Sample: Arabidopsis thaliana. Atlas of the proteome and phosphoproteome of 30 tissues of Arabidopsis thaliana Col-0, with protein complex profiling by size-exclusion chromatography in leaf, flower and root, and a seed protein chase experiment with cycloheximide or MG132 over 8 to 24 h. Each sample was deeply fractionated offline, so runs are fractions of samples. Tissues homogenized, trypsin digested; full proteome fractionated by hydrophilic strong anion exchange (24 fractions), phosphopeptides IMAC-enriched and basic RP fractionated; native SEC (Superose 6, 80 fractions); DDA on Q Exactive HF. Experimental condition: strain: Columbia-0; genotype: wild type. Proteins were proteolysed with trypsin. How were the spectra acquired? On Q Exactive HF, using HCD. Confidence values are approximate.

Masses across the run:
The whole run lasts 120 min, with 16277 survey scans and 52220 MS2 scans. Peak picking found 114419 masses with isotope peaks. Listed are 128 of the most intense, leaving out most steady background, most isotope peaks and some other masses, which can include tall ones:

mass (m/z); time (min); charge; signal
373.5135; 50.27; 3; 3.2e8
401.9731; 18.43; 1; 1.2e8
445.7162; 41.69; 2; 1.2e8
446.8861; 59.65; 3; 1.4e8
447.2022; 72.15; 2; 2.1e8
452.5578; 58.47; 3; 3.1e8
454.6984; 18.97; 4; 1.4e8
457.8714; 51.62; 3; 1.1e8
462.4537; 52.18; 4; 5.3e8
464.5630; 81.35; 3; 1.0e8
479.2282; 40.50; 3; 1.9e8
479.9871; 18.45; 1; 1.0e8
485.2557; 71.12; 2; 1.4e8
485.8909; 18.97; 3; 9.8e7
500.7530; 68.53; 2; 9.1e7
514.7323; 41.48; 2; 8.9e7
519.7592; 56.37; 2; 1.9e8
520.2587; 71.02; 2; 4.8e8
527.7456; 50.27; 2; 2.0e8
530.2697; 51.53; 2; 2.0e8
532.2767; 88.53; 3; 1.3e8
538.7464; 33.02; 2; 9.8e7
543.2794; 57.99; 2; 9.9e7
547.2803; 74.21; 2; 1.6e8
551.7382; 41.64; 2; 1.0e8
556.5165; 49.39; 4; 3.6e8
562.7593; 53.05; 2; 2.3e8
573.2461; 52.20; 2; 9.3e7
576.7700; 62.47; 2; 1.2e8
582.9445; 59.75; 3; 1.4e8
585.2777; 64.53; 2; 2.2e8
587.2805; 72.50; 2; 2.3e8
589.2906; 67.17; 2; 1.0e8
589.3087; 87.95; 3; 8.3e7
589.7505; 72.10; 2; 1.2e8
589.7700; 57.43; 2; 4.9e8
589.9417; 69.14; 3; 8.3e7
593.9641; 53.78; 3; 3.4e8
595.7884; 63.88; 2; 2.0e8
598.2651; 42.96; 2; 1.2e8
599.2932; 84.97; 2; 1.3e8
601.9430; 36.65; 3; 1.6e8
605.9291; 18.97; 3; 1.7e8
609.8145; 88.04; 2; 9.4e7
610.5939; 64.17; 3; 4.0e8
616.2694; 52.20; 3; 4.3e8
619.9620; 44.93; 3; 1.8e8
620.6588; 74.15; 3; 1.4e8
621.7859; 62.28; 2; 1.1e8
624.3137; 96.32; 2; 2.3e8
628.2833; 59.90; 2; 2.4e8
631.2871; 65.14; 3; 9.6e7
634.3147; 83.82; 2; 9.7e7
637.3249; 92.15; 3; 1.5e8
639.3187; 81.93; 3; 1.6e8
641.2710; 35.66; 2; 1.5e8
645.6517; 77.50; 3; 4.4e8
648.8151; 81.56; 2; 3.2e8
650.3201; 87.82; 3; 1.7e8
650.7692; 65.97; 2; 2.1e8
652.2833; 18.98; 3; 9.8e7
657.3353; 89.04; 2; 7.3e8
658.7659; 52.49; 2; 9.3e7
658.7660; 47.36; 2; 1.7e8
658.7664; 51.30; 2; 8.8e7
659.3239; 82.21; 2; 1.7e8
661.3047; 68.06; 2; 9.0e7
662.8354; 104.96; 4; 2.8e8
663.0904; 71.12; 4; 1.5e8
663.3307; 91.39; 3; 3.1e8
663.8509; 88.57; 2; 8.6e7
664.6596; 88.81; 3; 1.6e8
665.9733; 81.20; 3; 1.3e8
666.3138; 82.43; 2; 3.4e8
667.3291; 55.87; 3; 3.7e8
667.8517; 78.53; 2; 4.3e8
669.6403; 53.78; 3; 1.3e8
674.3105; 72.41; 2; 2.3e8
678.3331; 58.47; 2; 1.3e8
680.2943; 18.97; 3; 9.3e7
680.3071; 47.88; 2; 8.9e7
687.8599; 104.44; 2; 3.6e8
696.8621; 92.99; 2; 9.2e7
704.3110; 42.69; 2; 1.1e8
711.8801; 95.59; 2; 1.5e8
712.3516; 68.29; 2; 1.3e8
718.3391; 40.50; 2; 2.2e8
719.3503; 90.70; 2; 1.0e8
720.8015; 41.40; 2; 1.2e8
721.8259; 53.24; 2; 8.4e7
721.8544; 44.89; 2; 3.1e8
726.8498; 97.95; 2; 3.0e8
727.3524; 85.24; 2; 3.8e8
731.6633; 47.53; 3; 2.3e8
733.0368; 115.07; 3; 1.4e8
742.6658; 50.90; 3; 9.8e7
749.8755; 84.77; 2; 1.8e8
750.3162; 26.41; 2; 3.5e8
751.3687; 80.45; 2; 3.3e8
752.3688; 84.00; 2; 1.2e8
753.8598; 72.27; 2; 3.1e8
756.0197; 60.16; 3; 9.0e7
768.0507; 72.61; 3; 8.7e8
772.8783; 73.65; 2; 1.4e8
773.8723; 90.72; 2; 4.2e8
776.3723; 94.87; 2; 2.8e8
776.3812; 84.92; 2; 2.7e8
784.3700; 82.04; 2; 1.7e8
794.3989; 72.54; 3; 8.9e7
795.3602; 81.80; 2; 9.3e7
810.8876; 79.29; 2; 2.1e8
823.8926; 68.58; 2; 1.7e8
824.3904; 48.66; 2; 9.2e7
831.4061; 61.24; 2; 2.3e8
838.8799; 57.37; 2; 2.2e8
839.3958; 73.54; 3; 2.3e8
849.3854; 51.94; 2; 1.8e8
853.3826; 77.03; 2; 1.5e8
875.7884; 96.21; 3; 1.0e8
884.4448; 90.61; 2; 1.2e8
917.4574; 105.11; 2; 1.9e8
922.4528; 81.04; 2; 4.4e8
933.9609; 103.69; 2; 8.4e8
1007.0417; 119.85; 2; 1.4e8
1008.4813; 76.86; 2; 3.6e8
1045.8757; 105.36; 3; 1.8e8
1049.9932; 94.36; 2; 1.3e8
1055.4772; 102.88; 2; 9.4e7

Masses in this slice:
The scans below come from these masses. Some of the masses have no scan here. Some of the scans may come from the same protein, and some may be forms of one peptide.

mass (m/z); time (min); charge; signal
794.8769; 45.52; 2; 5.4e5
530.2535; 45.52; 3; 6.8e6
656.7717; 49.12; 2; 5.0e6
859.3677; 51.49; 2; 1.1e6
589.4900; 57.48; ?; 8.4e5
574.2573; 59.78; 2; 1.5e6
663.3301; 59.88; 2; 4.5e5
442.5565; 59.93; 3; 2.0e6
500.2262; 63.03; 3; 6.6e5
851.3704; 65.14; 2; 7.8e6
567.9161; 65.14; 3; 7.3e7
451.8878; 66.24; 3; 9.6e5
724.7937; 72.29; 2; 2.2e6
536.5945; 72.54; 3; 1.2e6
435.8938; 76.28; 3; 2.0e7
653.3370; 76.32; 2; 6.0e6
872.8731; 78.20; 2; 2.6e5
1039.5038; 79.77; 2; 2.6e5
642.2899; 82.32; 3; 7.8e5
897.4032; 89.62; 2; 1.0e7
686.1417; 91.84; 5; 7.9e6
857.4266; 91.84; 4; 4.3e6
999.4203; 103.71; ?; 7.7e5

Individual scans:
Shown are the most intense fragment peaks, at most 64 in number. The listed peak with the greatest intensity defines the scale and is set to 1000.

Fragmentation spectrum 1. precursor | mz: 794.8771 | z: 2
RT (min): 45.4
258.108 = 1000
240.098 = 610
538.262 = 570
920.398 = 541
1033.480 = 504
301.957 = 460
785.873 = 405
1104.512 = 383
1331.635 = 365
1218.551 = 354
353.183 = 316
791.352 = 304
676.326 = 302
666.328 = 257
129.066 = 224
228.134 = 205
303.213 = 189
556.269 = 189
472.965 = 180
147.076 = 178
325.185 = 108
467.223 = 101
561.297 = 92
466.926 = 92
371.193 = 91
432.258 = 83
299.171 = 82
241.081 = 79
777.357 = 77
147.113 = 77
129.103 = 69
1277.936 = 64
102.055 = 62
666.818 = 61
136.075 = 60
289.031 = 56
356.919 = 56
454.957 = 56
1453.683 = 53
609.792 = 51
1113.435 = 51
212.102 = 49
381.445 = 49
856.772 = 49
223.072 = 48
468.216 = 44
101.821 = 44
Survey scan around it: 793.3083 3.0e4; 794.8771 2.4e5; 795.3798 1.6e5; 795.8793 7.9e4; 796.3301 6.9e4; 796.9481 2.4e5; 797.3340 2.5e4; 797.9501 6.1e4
Identified fragments: 147.11 -> y(1) +K | 303.21 -> y(2) +R | 432.26 -> y(3) +E | 561.30 -> y(4) +E | 676.33 -> y(5) +D | 791.35 -> y(6) +D | 920.40 -> y(7) +E | 1033.48 -> y(8) +L | 1104.51 -> y(9) +A | 1218.55 -> y(10) +N | 609.79 -> y(10)^2 | 1331.64 -> y(11) +L | 666.33 -> y(11)^2 | 258.11 -> b(2) +EQ | 371.19 -> b(3) +L | 556.27 -> b(5) +NA | 129.10 -> y(1)-18 | 240.10 -> b(2)-18 | 241.08 -> b(2)-17 | 353.18 -> b(3)-18 | 467.22 -> b(4)-18 | 468.22 -> b(4)-17 | 538.26 -> b(5)-18 | 102.06 -> a(1) | 785.87 -> precursor-18^2 | 228.13 -> internal-LN | 299.17 -> internal-LNA
Candidate: EQLNALEDDEERK
ID confidence: 99%
Other possibilities: n/a

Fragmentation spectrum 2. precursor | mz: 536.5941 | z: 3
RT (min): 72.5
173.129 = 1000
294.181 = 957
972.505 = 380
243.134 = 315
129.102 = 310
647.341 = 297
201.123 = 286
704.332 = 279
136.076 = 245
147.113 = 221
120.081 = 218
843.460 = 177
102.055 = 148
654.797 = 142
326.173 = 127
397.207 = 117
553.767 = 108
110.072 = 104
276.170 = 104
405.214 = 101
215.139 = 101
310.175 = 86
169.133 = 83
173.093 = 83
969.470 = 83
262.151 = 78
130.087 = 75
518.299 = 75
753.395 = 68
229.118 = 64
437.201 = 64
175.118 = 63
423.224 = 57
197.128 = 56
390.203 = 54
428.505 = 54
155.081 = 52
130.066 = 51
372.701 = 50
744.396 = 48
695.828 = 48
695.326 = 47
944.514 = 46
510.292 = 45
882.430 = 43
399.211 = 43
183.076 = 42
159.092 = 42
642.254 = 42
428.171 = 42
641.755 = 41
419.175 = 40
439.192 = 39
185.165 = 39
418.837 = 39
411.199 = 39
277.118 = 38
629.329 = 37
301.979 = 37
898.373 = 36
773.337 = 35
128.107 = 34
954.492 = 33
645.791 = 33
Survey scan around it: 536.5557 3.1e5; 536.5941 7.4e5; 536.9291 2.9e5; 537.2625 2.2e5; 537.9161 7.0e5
Identified fragments: 147.11 -> y(1) +K | 310.18 -> y(2) +Y | 397.21 -> y(3) +S | 510.29 -> y(4) +L | 753.40 -> y(6) +GW | 882.43 -> y(7) +E | 969.47 -> y(8) +S | 553.77 -> y(9)^2 +H | 654.80 -> y(11)^2 +SD | 704.33 -> y(12)^2 +V | 201.12 -> b(2) +SL | 129.10 -> y(1)-18 | 130.09 -> y(1)-17 | 645.79 -> y(11)-18^2 | 695.33 -> y(12)-18^2 | 173.13 -> a(2) | 439.19 -> internal-VSDH | 102.06 -> imm. E | 110.07 -> imm. H | 136.08 -> imm. Y | 159.09 -> imm. W | 695.83 -> y(12)-18^2 M+1
Candidate: SLVSDHSEGWLSYK
ID confidence: 99%
Other possibilities: n/a

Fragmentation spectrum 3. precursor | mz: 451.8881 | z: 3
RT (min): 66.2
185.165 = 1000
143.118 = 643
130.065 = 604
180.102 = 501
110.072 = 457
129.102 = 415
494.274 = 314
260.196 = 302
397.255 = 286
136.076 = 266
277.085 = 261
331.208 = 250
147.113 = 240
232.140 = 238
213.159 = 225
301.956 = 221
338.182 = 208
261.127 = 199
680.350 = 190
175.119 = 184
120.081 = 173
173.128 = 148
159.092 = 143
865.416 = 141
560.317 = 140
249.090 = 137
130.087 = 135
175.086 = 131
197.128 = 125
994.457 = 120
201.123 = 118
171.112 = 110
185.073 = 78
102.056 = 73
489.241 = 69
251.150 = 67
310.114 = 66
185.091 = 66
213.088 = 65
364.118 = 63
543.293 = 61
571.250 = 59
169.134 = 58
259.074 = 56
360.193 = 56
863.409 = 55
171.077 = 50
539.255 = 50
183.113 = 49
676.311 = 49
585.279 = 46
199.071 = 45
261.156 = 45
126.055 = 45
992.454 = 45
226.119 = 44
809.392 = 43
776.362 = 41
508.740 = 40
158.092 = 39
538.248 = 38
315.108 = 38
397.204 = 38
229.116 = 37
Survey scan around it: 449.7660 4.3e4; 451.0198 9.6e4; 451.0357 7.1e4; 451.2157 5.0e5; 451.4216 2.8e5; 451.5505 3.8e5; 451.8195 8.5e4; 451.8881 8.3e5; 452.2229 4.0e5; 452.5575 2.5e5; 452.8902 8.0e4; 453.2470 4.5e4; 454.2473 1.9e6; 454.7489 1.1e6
Identified fragments: 147.11 -> y(1) +K | 260.20 -> y(2) +L | 397.26 -> y(3) +H | 560.32 -> y(4) +Y | 865.42 -> y(6) +SW(diox) | 994.46 -> y(7) +E | 571.25 -> y(8)^2 +M(ox) | 213.16 -> b(2) +VL | 360.19 -> b(3) +M(ox) | 489.24 -> b(4) +E | 129.10 -> y(1)-18 | 130.09 -> y(1)-17 | 543.29 -> y(4)-17 | 539.26 -> y(8)-64^2 | 185.17 -> a(2) | 364.12 -> internal-M(ox)ES | 102.06 -> imm. E | 110.07 -> imm. H | 136.08 -> imm. Y | 159.09 -> imm. W
Candidate: VLM(ox)ESW(diox)YHLK
ID confidence: 90%
Other possibilities: n/a

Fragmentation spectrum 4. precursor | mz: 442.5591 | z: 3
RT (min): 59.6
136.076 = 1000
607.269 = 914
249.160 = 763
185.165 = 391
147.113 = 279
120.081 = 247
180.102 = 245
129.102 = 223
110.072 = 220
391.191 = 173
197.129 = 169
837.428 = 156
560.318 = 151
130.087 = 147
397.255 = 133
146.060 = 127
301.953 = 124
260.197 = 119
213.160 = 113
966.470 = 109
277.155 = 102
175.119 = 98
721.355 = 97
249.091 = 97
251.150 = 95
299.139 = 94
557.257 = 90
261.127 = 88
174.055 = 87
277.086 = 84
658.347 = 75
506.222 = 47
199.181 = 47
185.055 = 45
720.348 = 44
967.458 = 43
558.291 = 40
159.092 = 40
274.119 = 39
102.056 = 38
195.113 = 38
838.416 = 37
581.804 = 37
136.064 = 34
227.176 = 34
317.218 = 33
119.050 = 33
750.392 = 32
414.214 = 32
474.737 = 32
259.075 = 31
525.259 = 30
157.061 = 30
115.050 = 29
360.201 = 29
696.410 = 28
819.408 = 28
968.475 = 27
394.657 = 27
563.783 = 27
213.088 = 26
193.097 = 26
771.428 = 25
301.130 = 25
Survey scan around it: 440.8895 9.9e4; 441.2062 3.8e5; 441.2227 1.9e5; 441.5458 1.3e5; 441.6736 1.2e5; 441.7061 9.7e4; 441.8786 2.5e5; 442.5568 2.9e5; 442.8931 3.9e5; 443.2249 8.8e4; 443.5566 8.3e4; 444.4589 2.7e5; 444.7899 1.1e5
Against scan 3, the neutral mass is about 27.99 Da lighter. Recurring here: that scan's b(2), y(1), y(2), y(3) and y(4). Shifted by that mass, divided by the ion's charge: scan 3's y(6) to 837.43, y(7) to 966.47, y(8)^2 to 557.26.
Identified fragments: 147.11 -> y(1) +K | 260.20 -> y(2) +L | 397.26 -> y(3) +H | 560.32 -> y(4) +Y | 750.39 -> y(5) +W(kyn) | 837.43 -> y(6) +S | 966.47 -> y(7) +E | 557.26 -> y(8)^2 +M(ox) | 213.16 -> b(2) +VL | 129.10 -> y(1)-18 | 130.09 -> y(1)-17 | 819.41 -> y(6)-18 | 474.74 -> y(7)-18^2 | 525.26 -> y(8)-64^2 | 185.17 -> a(2) | 414.21 -> internal-YHL | 102.06 -> imm. E | 110.07 -> imm. H | 136.08 -> imm. Y | 159.09 -> imm. W
Candidate: VLM(ox)ESW(kyn)YHLK
ID confidence: 90%
Other possibilities: n/a

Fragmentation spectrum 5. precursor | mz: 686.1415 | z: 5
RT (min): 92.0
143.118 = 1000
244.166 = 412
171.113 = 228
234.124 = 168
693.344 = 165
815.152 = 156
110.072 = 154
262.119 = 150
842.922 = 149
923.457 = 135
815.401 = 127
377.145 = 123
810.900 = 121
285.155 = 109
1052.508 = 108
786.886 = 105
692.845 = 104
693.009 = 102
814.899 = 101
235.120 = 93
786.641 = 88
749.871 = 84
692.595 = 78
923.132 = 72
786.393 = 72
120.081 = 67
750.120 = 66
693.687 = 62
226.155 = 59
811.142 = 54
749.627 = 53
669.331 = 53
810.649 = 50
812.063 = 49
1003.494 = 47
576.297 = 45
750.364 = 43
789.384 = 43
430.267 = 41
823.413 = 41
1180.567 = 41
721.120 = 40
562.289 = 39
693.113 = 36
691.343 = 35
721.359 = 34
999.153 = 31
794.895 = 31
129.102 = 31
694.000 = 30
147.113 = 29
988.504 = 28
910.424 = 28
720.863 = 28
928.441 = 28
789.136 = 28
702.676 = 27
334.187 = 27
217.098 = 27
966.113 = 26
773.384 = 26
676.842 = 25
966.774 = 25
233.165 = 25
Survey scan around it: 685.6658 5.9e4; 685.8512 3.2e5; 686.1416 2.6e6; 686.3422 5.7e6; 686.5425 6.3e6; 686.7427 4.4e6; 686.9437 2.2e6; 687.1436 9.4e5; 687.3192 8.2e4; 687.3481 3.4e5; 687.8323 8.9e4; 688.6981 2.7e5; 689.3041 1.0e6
Identified fragments: 147.11 -> y(1) +K | 244.17 -> y(2) +P | 430.27 -> y(4) +SV | 1052.51 -> y(10) | 576.30 -> y(11)^2 +V | 842.92 -> y(16)^2 | 562.29 -> y(16)^3 | 1003.49 -> y(19)^2 +PSH | 669.33 -> y(19)^3 | 693.01 -> y(20)^3 +A | 812.06 -> y(23)^3 +IED | 999.15 -> y(28)^3 | 171.11 -> b(2) +GI | 285.16 -> b(3) +N | 129.10 -> y(1)-18 | 226.16 -> y(2)-18 | 988.50 -> y(10)-64 | 143.12 -> a(2) | 234.12 -> internal-NF-28 | 235.12 -> internal-PH | 262.12 -> internal-NF | 334.19 -> internal-PHV | 377.15 -> internal-NFD | 691.34 -> internal-PHVIED | 110.07 -> imm. H | 120.08 -> imm. F | 693.34 -> y(20)^3 M+1
Candidate: GINFDLPHVIEDAPSHPGIEHVGGDM(ox)FVSVPK
ID confidence: 90%
Other possibilities: n/a

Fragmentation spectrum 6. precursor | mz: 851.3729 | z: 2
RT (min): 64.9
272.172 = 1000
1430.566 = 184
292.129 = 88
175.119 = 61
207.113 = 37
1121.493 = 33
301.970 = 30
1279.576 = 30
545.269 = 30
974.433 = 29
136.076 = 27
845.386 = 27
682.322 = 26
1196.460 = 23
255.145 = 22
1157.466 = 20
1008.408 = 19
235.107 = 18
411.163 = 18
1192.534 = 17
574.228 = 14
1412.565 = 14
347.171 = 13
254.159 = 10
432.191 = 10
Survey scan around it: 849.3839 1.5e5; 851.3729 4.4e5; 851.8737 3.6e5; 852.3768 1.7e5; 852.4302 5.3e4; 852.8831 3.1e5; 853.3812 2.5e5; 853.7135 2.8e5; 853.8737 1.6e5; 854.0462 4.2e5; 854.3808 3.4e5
Identified fragments: 175.12 -> y(1) +R | 272.17 -> y(2) +P | 545.27 -> y(5) +GTD | 682.32 -> y(6) +H | 845.39 -> y(7) +Y | 974.43 -> y(8) +E | 1121.49 -> y(9) +F | 1192.53 -> y(10) +A | 1279.58 -> y(11) +S | 235.11 -> b(2) +AY | 292.13 -> b(3) +G | 1157.47 -> b(10) | 1430.57 -> b(13) +GTD | 254.16 -> y(2)-18 | 255.15 -> y(2)-17 | 1412.57 -> b(13)-18 | 207.11 -> a(2) | 411.16 -> internal-HGTD | 136.08 -> imm. Y
Candidate: AYGMSAFEYHGTDPR
ID confidence: 99%
Other possibilities: n/a

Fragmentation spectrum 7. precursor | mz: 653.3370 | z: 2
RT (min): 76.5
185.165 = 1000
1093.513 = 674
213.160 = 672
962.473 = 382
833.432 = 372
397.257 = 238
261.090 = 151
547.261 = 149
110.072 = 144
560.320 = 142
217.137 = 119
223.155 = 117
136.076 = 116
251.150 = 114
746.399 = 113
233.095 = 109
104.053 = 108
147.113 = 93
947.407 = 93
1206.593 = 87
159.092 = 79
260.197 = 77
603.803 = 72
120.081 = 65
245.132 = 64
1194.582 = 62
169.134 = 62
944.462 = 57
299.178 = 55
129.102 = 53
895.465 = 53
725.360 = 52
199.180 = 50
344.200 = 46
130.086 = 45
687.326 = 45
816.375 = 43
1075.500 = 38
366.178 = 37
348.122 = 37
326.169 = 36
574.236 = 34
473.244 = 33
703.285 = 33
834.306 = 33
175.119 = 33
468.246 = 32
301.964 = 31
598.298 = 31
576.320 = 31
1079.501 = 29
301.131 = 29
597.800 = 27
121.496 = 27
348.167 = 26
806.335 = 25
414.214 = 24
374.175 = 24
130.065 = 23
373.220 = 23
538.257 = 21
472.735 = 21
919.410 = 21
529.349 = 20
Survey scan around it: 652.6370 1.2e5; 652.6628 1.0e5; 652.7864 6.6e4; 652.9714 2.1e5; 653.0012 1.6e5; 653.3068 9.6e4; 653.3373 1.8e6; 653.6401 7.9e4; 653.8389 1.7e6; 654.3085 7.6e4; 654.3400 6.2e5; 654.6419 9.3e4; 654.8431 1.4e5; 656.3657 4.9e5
Relative to scan 4, this peptide measures about 20.00 Da lighter. Shared peaks include scan 4's b(2), y(1), y(2), y(3) and y(4). Moved by the same mass, divided by the ion's charge: scan 4's y(8)^2 to 547.26.
Identified fragments: 147.11 -> y(1) +K | 260.20 -> y(2) +L | 397.26 -> y(3) +H | 560.32 -> y(4) +Y | 746.40 -> y(5) +W | 833.43 -> y(6) +S | 962.47 -> y(7) +E | 1093.51 -> y(8) +M | 547.26 -> y(8)^2 | 1206.59 -> y(9) +L | 603.80 -> y(9)^2 | 213.16 -> b(2) +VL | 344.20 -> b(3) +M | 473.24 -> b(4) +E | 129.10 -> y(1)-18 | 130.09 -> y(1)-17 | 944.46 -> y(7)-18 | 472.74 -> y(7)-18^2 | 1075.50 -> y(8)-18 | 538.26 -> y(8)-18^2 | 185.17 -> a(2) | 217.14 -> internal-LM-28 | 223.16 -> internal-HL-28 | 233.10 -> internal-ME-28 | 245.13 -> internal-LM | 251.15 -> internal-HL | 261.09 -> internal-ME | 301.13 -> internal-YH | 348.12 -> internal-MES | 374.18 -> internal-LME | 414.21 -> internal-YHL | 104.05 -> imm. M | 110.07 -> imm. H | 136.08 -> imm. Y | 159.09 -> imm. W
Candidate: VLMESWYHLK
ID confidence: 99%
Other possibilities: n/a

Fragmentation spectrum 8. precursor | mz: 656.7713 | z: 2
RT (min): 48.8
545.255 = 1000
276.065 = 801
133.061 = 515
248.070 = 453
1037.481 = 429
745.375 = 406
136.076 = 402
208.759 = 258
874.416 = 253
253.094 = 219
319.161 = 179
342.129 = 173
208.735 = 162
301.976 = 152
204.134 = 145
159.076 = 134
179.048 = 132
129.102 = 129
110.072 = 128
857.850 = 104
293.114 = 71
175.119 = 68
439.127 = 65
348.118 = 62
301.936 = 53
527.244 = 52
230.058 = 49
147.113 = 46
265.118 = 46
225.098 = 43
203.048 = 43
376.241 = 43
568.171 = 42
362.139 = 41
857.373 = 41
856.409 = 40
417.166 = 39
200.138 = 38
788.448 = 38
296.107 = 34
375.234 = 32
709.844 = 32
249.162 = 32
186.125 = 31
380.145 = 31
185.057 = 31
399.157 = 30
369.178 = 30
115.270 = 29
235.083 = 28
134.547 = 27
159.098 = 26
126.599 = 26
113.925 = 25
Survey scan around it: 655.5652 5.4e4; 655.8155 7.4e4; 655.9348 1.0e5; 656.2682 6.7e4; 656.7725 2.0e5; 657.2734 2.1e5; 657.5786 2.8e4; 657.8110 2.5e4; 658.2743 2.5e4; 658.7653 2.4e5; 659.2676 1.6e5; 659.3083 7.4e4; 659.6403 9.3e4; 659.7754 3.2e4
Identified fragments: 147.11 -> y(1) +K | 204.13 -> y(2) +G | 319.16 -> y(3) +D | 545.26 -> y(5) +PE | 745.38 -> y(7) +SL | 874.42 -> y(8) +E | 1037.48 -> y(9) +Y | 276.07 -> b(2) +N(deam)C(cam) | 439.13 -> b(3) +Y | 568.17 -> b(4) +E | 129.10 -> y(1)-18 | 186.13 -> y(2)-18 | 527.24 -> y(5)-18 | 856.41 -> y(8)-18 | 248.07 -> a(2) | 265.12 -> internal-YE-28 | 293.11 -> internal-YE | 342.13 -> internal-PED | 380.15 -> internal-YES | 136.08 -> imm. Y
Candidate: N(deam)C(cam)YESLPEDGK
ID confidence: 99%
Other possibilities: n/a

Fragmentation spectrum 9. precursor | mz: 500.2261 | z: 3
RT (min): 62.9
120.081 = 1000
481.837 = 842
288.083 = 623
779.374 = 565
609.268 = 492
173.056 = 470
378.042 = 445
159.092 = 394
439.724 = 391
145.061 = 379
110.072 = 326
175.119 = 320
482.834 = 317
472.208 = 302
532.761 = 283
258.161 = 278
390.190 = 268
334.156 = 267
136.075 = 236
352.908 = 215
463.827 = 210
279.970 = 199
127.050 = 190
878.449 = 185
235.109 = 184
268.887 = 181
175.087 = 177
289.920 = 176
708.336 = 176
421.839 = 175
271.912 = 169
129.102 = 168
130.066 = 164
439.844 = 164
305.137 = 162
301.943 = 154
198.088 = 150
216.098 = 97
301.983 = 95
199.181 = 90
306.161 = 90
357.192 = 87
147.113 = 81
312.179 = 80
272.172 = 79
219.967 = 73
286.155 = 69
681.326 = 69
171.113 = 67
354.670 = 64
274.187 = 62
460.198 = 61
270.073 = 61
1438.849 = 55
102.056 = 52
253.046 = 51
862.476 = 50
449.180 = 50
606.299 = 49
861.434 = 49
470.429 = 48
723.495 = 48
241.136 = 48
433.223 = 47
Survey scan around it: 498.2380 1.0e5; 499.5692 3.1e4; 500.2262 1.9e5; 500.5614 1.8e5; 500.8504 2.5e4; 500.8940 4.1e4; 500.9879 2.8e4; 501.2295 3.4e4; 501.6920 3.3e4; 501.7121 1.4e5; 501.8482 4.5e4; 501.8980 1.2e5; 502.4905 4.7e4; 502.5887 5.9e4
Identified fragments: 175.12 -> y(1) +R | 312.18 -> y(2) +H | 472.21 -> y(3) +C(cam) | 609.27 -> y(4) +H | 305.14 -> y(4)^2 | 708.34 -> y(5) +V | 354.67 -> y(5)^2 | 779.37 -> y(6) +A | 390.19 -> y(6)^2 | 878.45 -> y(7) +V | 439.72 -> y(7)^2 | 532.76 -> y(8)^2 +W | 606.30 -> y(9)^2 +F | 173.06 -> b(2) +DG | 288.08 -> b(3) +D | 270.07 -> b(3)-18 | 145.06 -> a(2) | 171.11 -> internal-VA | 258.16 -> internal-WV-28 | 286.16 -> internal-WV | 306.16 -> internal-FW-28 | 334.16 -> internal-FW | 357.19 -> internal-WVA | 433.22 -> internal-FWV | 449.18 -> internal-DFW | 110.07 -> imm. H | 120.08 -> imm. F | 159.09 -> imm. W
Candidate: DGDFWVAVHC(cam)HR
ID confidence: 99%
Other possibilities: n/a

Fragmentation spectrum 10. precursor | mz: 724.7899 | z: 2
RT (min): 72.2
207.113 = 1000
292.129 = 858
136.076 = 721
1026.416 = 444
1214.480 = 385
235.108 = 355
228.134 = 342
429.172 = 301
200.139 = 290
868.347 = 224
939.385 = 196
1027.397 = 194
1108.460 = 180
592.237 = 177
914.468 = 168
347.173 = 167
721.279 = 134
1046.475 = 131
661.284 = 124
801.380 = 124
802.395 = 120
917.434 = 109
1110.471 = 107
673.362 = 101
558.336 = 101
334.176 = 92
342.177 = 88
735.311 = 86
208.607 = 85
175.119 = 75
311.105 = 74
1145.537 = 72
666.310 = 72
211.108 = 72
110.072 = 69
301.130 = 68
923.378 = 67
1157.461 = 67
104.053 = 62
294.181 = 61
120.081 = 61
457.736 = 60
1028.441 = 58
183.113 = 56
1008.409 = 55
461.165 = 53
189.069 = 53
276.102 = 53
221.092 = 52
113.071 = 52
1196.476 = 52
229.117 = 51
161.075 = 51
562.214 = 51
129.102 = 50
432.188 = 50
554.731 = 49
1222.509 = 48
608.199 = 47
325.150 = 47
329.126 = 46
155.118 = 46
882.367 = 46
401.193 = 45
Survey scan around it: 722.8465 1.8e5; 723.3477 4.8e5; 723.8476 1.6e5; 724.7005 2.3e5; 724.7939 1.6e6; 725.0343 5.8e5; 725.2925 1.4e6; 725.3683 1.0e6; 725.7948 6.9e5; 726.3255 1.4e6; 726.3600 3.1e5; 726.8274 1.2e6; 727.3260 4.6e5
Relative to scan 6, this peptide measures about 253.17 Da lighter. The peaks in common include scan 6's b(2) and b(3). Moved by the same mass: scan 6's y(8) to 721.28 (y(6) here), y(9) to 868.35 (y(7) here), y(10) to 939.39 (y(8) here), y(11) to 1026.42 (y(9) here).
Identified fragments: 429.17 -> y(4) | 592.24 -> y(5) +Y | 721.28 -> y(6) +E | 868.35 -> y(7) +F | 939.39 -> y(8) +A | 1026.42 -> y(9) +S | 235.11 -> b(2) +AY | 292.13 -> b(3) +G | 1008.41 -> y(9)-18 | 1196.48 -> b(11)-18 | 207.11 -> a(2) | 161.08 -> internal-GM-28 | 189.07 -> internal-GM | 221.09 -> internal-YG | 276.10 -> internal-GMS | 301.13 -> internal-YH | 104.05 -> imm. M | 110.07 -> imm. H | 120.08 -> imm. F | 136.08 -> imm. Y
Candidate: AYGMSAFEYHGTD
ID confidence: 99%
Other possibilities: n/a

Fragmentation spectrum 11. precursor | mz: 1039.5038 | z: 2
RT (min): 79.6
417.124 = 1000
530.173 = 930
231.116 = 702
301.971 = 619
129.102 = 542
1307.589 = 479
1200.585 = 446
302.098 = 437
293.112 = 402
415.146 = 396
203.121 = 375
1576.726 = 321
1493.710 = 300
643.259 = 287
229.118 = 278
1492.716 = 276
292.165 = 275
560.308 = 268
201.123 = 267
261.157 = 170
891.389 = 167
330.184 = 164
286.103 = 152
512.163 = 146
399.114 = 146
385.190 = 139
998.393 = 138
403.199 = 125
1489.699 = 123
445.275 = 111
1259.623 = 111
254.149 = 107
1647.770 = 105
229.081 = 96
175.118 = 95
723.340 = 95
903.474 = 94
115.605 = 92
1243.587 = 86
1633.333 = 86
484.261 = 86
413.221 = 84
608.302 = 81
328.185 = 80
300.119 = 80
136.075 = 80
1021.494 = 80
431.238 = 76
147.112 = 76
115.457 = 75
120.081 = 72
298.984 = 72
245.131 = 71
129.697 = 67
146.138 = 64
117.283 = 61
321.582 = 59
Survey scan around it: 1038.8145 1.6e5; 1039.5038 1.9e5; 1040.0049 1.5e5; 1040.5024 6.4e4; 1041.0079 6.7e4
Identified fragments: 147.11 -> y(1) +K | 261.16 -> y(2) +N | 445.28 -> y(4) +AL | 560.31 -> y(5) +D | 903.47 -> y(8) +ETI | 1489.70 -> y(13) | 1576.73 -> y(14) +S | 1647.77 -> y(15) +A | 231.12 -> b(2) +MV | 330.18 -> b(3) +V | 431.24 -> b(4) +T | 129.10 -> y(1)-18 | 413.22 -> b(4)-18 | 484.26 -> b(5)-18 | 203.12 -> a(2)
Candidate: MVVTASN(deam)DLNEETIDALNK
ID confidence: 60%
Other possibilities: MVVTASNDLN(deam)EETIDALNK - 35%
The site of the modification is ambiguous.

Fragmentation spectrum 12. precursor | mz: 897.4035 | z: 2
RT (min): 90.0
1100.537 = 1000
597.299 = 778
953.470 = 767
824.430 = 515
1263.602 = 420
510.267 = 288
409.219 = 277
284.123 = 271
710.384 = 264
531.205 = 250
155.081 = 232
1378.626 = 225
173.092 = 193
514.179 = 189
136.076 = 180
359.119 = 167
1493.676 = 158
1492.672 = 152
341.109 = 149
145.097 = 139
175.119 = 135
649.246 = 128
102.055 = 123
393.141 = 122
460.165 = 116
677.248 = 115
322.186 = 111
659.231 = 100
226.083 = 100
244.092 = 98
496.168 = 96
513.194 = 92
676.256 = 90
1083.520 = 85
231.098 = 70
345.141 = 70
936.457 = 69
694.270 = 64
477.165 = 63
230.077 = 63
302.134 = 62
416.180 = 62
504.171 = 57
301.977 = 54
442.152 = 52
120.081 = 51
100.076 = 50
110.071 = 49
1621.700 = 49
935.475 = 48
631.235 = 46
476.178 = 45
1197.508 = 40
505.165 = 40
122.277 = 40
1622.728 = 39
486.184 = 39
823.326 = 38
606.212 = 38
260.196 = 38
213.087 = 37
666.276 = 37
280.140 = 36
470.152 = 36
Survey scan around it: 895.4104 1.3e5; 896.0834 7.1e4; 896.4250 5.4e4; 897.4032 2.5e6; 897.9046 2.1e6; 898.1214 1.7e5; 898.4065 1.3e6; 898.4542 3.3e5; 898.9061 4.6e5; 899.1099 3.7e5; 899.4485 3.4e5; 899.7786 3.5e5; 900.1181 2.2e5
Identified fragments: 175.12 -> y(1) +R | 322.19 -> y(2) +F | 409.22 -> y(3) +S | 510.27 -> y(4) +T | 597.30 -> y(5) +S | 710.38 -> y(6) +L | 824.43 -> y(7) +N | 953.47 -> y(8) +E | 1100.54 -> y(9) +F | 1263.60 -> y(10) +Y | 1378.63 -> y(11) +D | 1492.67 -> y(12) +N | 1621.70 -> y(13) +E | 173.09 -> b(2) +AT | 302.13 -> b(3) +E | 416.18 -> b(4) +N | 531.21 -> b(5) +D | 694.27 -> b(6) +Y | 1197.51 -> b(10) | 1083.52 -> y(9)-17 | 155.08 -> b(2)-18 | 284.12 -> b(3)-18 | 513.19 -> b(5)-18 | 514.18 -> b(5)-17 | 676.26 -> b(6)-18 | 677.25 -> b(6)-17 | 823.33 -> b(7)-18 | 145.10 -> a(2) | 666.28 -> a(6) | 213.09 -> internal-TE-18 | 226.08 -> internal-EN-18 | 230.08 -> internal-ND | 231.10 -> internal-TE | 244.09 -> internal-EN | 341.11 -> internal-END-18 | 345.14 -> internal-TEN | 359.12 -> internal-END | 393.14 -> internal-NDY | 460.17 -> internal-TEND | 102.06 -> imm. E | 120.08 -> imm. F | 136.08 -> imm. Y | 1493.68 -> y(12) M+1
Candidate: ATENDYFENLSTSFR
ID confidence: 99%
Other possibilities: n/a

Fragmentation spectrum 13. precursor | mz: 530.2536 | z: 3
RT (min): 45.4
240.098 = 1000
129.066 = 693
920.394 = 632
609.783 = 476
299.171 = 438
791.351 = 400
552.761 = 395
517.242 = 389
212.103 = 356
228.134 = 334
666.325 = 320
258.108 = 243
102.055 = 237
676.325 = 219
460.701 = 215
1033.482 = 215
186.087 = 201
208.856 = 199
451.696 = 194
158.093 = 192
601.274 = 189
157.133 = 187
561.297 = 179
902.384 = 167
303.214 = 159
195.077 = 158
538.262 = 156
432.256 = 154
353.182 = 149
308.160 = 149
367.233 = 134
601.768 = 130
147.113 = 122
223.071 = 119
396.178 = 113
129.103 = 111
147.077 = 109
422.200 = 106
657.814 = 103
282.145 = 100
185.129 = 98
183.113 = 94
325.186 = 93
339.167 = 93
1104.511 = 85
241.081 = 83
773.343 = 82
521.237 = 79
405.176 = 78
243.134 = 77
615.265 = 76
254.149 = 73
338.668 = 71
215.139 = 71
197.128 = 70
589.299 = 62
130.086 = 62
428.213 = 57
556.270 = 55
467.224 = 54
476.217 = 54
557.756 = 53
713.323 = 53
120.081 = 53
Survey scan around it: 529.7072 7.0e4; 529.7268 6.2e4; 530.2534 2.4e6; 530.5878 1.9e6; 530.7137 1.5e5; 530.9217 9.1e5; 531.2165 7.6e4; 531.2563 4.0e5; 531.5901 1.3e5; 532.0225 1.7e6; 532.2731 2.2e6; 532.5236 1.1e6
The same neutral mass as scan 1, at another charge and at about the same time. Shared peaks include that scan's y(4), y(5), y(6), y(7), y(8), y(9), y(10)^2 and y(11)^2.
Identified fragments: 147.11 -> y(1) +K | 303.21 -> y(2) +R | 432.26 -> y(3) +E | 561.30 -> y(4) +E | 676.33 -> y(5) +D | 338.67 -> y(5)^2 | 791.35 -> y(6) +D | 396.18 -> y(6)^2 | 920.39 -> y(7) +E | 460.70 -> y(7)^2 | 1033.48 -> y(8) +L | 517.24 -> y(8)^2 | 1104.51 -> y(9) +A | 552.76 -> y(9)^2 | 609.78 -> y(10)^2 +N | 666.33 -> y(11)^2 +L | 258.11 -> b(2) +EQ | 556.27 -> b(5) +LNA | 129.10 -> y(1)-18 | 130.09 -> y(1)-17 | 773.34 -> y(6)-18 | 902.38 -> y(7)-18 | 451.70 -> y(7)-18^2 | 601.27 -> y(10)-17^2 | 657.81 -> y(11)-17^2 | 240.10 -> b(2)-18 | 241.08 -> b(2)-17 | 353.18 -> b(3)-18 | 467.22 -> b(4)-18 | 538.26 -> b(5)-18 | 102.06 -> a(1) | 157.13 -> internal-AL-28 | 158.09 -> internal-NA-28 | 185.13 -> internal-AL | 186.09 -> internal-NA | 215.14 -> internal-LE-28 | 228.13 -> internal-LN | 243.13 -> internal-LE | 299.17 -> internal-LNA | 428.21 -> internal-NALE
Candidate: EQLNALEDDEERK
ID confidence: 99%
Other possibilities: n/a

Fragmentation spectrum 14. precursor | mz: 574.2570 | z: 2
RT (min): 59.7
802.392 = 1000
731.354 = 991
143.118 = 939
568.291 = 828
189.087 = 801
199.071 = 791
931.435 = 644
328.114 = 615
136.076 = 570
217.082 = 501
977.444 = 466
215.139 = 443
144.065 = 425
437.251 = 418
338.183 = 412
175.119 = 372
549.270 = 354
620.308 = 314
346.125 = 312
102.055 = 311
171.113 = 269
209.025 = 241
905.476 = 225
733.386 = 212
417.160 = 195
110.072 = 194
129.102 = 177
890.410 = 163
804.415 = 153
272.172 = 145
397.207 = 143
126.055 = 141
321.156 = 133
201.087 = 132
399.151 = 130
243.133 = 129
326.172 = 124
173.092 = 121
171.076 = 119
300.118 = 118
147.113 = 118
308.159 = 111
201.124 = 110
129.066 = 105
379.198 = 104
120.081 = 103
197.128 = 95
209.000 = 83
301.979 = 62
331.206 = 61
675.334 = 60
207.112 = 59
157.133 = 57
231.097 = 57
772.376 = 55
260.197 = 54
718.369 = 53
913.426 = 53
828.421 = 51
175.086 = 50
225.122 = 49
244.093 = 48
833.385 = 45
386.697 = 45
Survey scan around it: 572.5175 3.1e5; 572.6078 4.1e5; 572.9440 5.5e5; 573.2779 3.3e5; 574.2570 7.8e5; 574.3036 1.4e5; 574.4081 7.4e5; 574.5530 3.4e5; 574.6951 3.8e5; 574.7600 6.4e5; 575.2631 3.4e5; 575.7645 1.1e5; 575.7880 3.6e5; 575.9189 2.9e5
Identified fragments: 175.12 -> y(1) +R | 338.18 -> y(2) +Y | 437.25 -> y(3) +V | 568.29 -> y(4) +M | 731.35 -> y(5) +Y | 802.39 -> y(6) +A | 931.44 -> y(7) +E | 217.08 -> b(2) +DT | 346.13 -> b(3) +E | 417.16 -> b(4) +A | 321.16 -> y(2)-17 | 913.43 -> y(7)-18 | 199.07 -> b(2)-18 | 328.11 -> b(3)-18 | 399.15 -> b(4)-18 | 189.09 -> a(2) | 173.09 -> internal-EA-28 | 201.09 -> internal-EA | 231.10 -> internal-TE | 102.06 -> imm. E | 136.08 -> imm. Y
Candidate: DTEAYMVYR
ID confidence: 99%
Other possibilities: n/a

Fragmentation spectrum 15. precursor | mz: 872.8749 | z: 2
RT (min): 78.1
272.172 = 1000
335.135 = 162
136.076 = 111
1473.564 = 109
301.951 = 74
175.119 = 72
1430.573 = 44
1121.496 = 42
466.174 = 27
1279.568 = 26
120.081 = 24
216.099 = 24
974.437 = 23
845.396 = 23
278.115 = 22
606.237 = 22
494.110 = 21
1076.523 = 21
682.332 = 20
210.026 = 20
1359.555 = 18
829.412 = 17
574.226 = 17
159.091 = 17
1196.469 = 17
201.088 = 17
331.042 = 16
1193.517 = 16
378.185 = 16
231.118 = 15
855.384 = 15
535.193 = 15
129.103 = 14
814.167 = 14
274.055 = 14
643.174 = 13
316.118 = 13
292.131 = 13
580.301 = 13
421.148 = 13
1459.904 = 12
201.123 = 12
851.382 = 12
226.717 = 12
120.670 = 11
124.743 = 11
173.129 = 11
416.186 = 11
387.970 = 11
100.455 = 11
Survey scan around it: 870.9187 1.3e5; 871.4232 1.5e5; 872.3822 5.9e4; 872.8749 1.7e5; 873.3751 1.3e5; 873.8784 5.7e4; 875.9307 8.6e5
Compared with scan 6, the neutral mass is about 43.00 Da heavier. The peaks in common include that scan's y(1), y(2), y(6), y(7), y(8), y(9) and y(11). Shifted by that mass: that scan's b(2) to 278.12, b(3) to 335.14, b(13) to 1473.56.
Identified fragments: 175.12 -> y(1) +R | 272.17 -> y(2) +P | 682.33 -> y(6) | 845.40 -> y(7) +Y | 974.44 -> y(8) +E | 1121.50 -> y(9) +F | 1279.57 -> y(11) +SA | 278.12 -> b(2) +(carb)-AY | 335.14 -> b(3) +G | 466.17 -> b(4) +M | 1473.56 -> b(13) | 535.19 -> b(5)-18 | 606.24 -> b(6)-18 | 120.08 -> imm. F | 136.08 -> imm. Y
Candidate: (carb)-AYGMSAFEYHGTDPR
ID confidence: 85%
Other possibilities: n/a

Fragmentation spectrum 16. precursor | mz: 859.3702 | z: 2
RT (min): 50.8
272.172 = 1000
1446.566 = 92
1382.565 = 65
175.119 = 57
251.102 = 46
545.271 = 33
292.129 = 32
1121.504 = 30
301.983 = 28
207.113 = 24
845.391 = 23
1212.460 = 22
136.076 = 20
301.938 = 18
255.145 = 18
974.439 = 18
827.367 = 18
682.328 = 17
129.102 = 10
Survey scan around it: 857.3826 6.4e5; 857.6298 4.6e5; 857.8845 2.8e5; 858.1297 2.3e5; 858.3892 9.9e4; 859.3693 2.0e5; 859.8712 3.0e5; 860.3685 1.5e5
Against scan 6, this peptide measures about 15.99 Da heavier. The peaks in common include that scan's b(3), y(1), y(2), y(5), y(6), y(7), y(8) and y(9). Shifted by that mass: that scan's b(13) to 1446.57.
Identified fragments: 175.12 -> y(1) +R | 272.17 -> y(2) +P | 545.27 -> y(5) +GTD | 682.33 -> y(6) +H | 845.39 -> y(7) +Y | 974.44 -> y(8) +E | 1121.50 -> y(9) +F | 292.13 -> b(3) +AYG | 1446.57 -> b(13) | 255.15 -> y(2)-17 | 1382.57 -> b(13)-64 | 207.11 -> a(2) | 827.37 -> precursor-64^2 | 136.08 -> imm. Y
Candidate: AYGM(ox)SAFEYHGTDPR
ID confidence: 99%
Other possibilities: n/a

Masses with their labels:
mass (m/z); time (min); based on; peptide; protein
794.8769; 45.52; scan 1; EQLNALEDDEERK; DRT101
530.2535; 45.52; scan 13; EQLNALEDDEERK; DRT101
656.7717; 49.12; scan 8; N(deam)C(cam)YESLPEDGK; OMT1
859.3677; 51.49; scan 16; AYGM(ox)SAFEYHGTDPR; OMT1
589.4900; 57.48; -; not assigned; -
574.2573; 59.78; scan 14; DTEAYMVYR; VIR
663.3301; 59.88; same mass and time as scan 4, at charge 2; VLM(ox)ESW(kyn)YHLK; OMT1
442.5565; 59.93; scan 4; VLM(ox)ESW(kyn)YHLK; OMT1
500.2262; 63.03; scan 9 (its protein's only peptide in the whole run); DGDFWVAVHC(cam)HR; SSL3 (rests on one peptide)
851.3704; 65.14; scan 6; AYGMSAFEYHGTDPR; OMT1
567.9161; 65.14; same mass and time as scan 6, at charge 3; AYGMSAFEYHGTDPR; OMT1
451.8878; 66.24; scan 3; VLM(ox)ESW(diox)YHLK; OMT1
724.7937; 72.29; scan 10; AYGMSAFEYHGTD; OMT1
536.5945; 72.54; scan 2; SLVSDHSEGWLSYK; VIR
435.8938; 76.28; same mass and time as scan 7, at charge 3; VLMESWYHLK; OMT1
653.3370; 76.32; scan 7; VLMESWYHLK; OMT1
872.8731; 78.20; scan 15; (carb)-AYGMSAFEYHGTDPR; OMT1
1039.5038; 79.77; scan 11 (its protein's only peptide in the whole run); MVVTASN(deam)DLNEETIDALNK (site uncertain); NAPRT2 (rests on one peptide)
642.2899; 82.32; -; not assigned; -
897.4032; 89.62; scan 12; ATENDYFENLSTSFR; DRT101
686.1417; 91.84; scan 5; GINFDLPHVIEDAPSHPGIEHVGGDM(ox)FVSVPK; OMT1
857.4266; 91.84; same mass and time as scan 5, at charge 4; GINFDLPHVIEDAPSHPGIEHVGGDM(ox)FVSVPK; OMT1
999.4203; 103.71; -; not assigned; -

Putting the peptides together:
- Scans 1, 12 and 13: 2 peptides of Phosphoacetylglucosamine mutase (DRT101, P57750). These scans cover residues 184-198 and 323-335 of its 556 residues.
- Scans 2 and 14: 2 peptides of Protein virilizer homolog (VIR, F4J8G7). These scans cover residues 489-502 and 1157-1165 of its 2138 residues.
- Scans 3, 4, 5, 6, 7, 8, 10, 15 and 16: 5 peptides of Flavone 3'-O-methyltransferase 1 (OMT1, Q9FK25). These scans cover residues 133-142, 155-169, 225-256 and 280-290 of its 363 residues.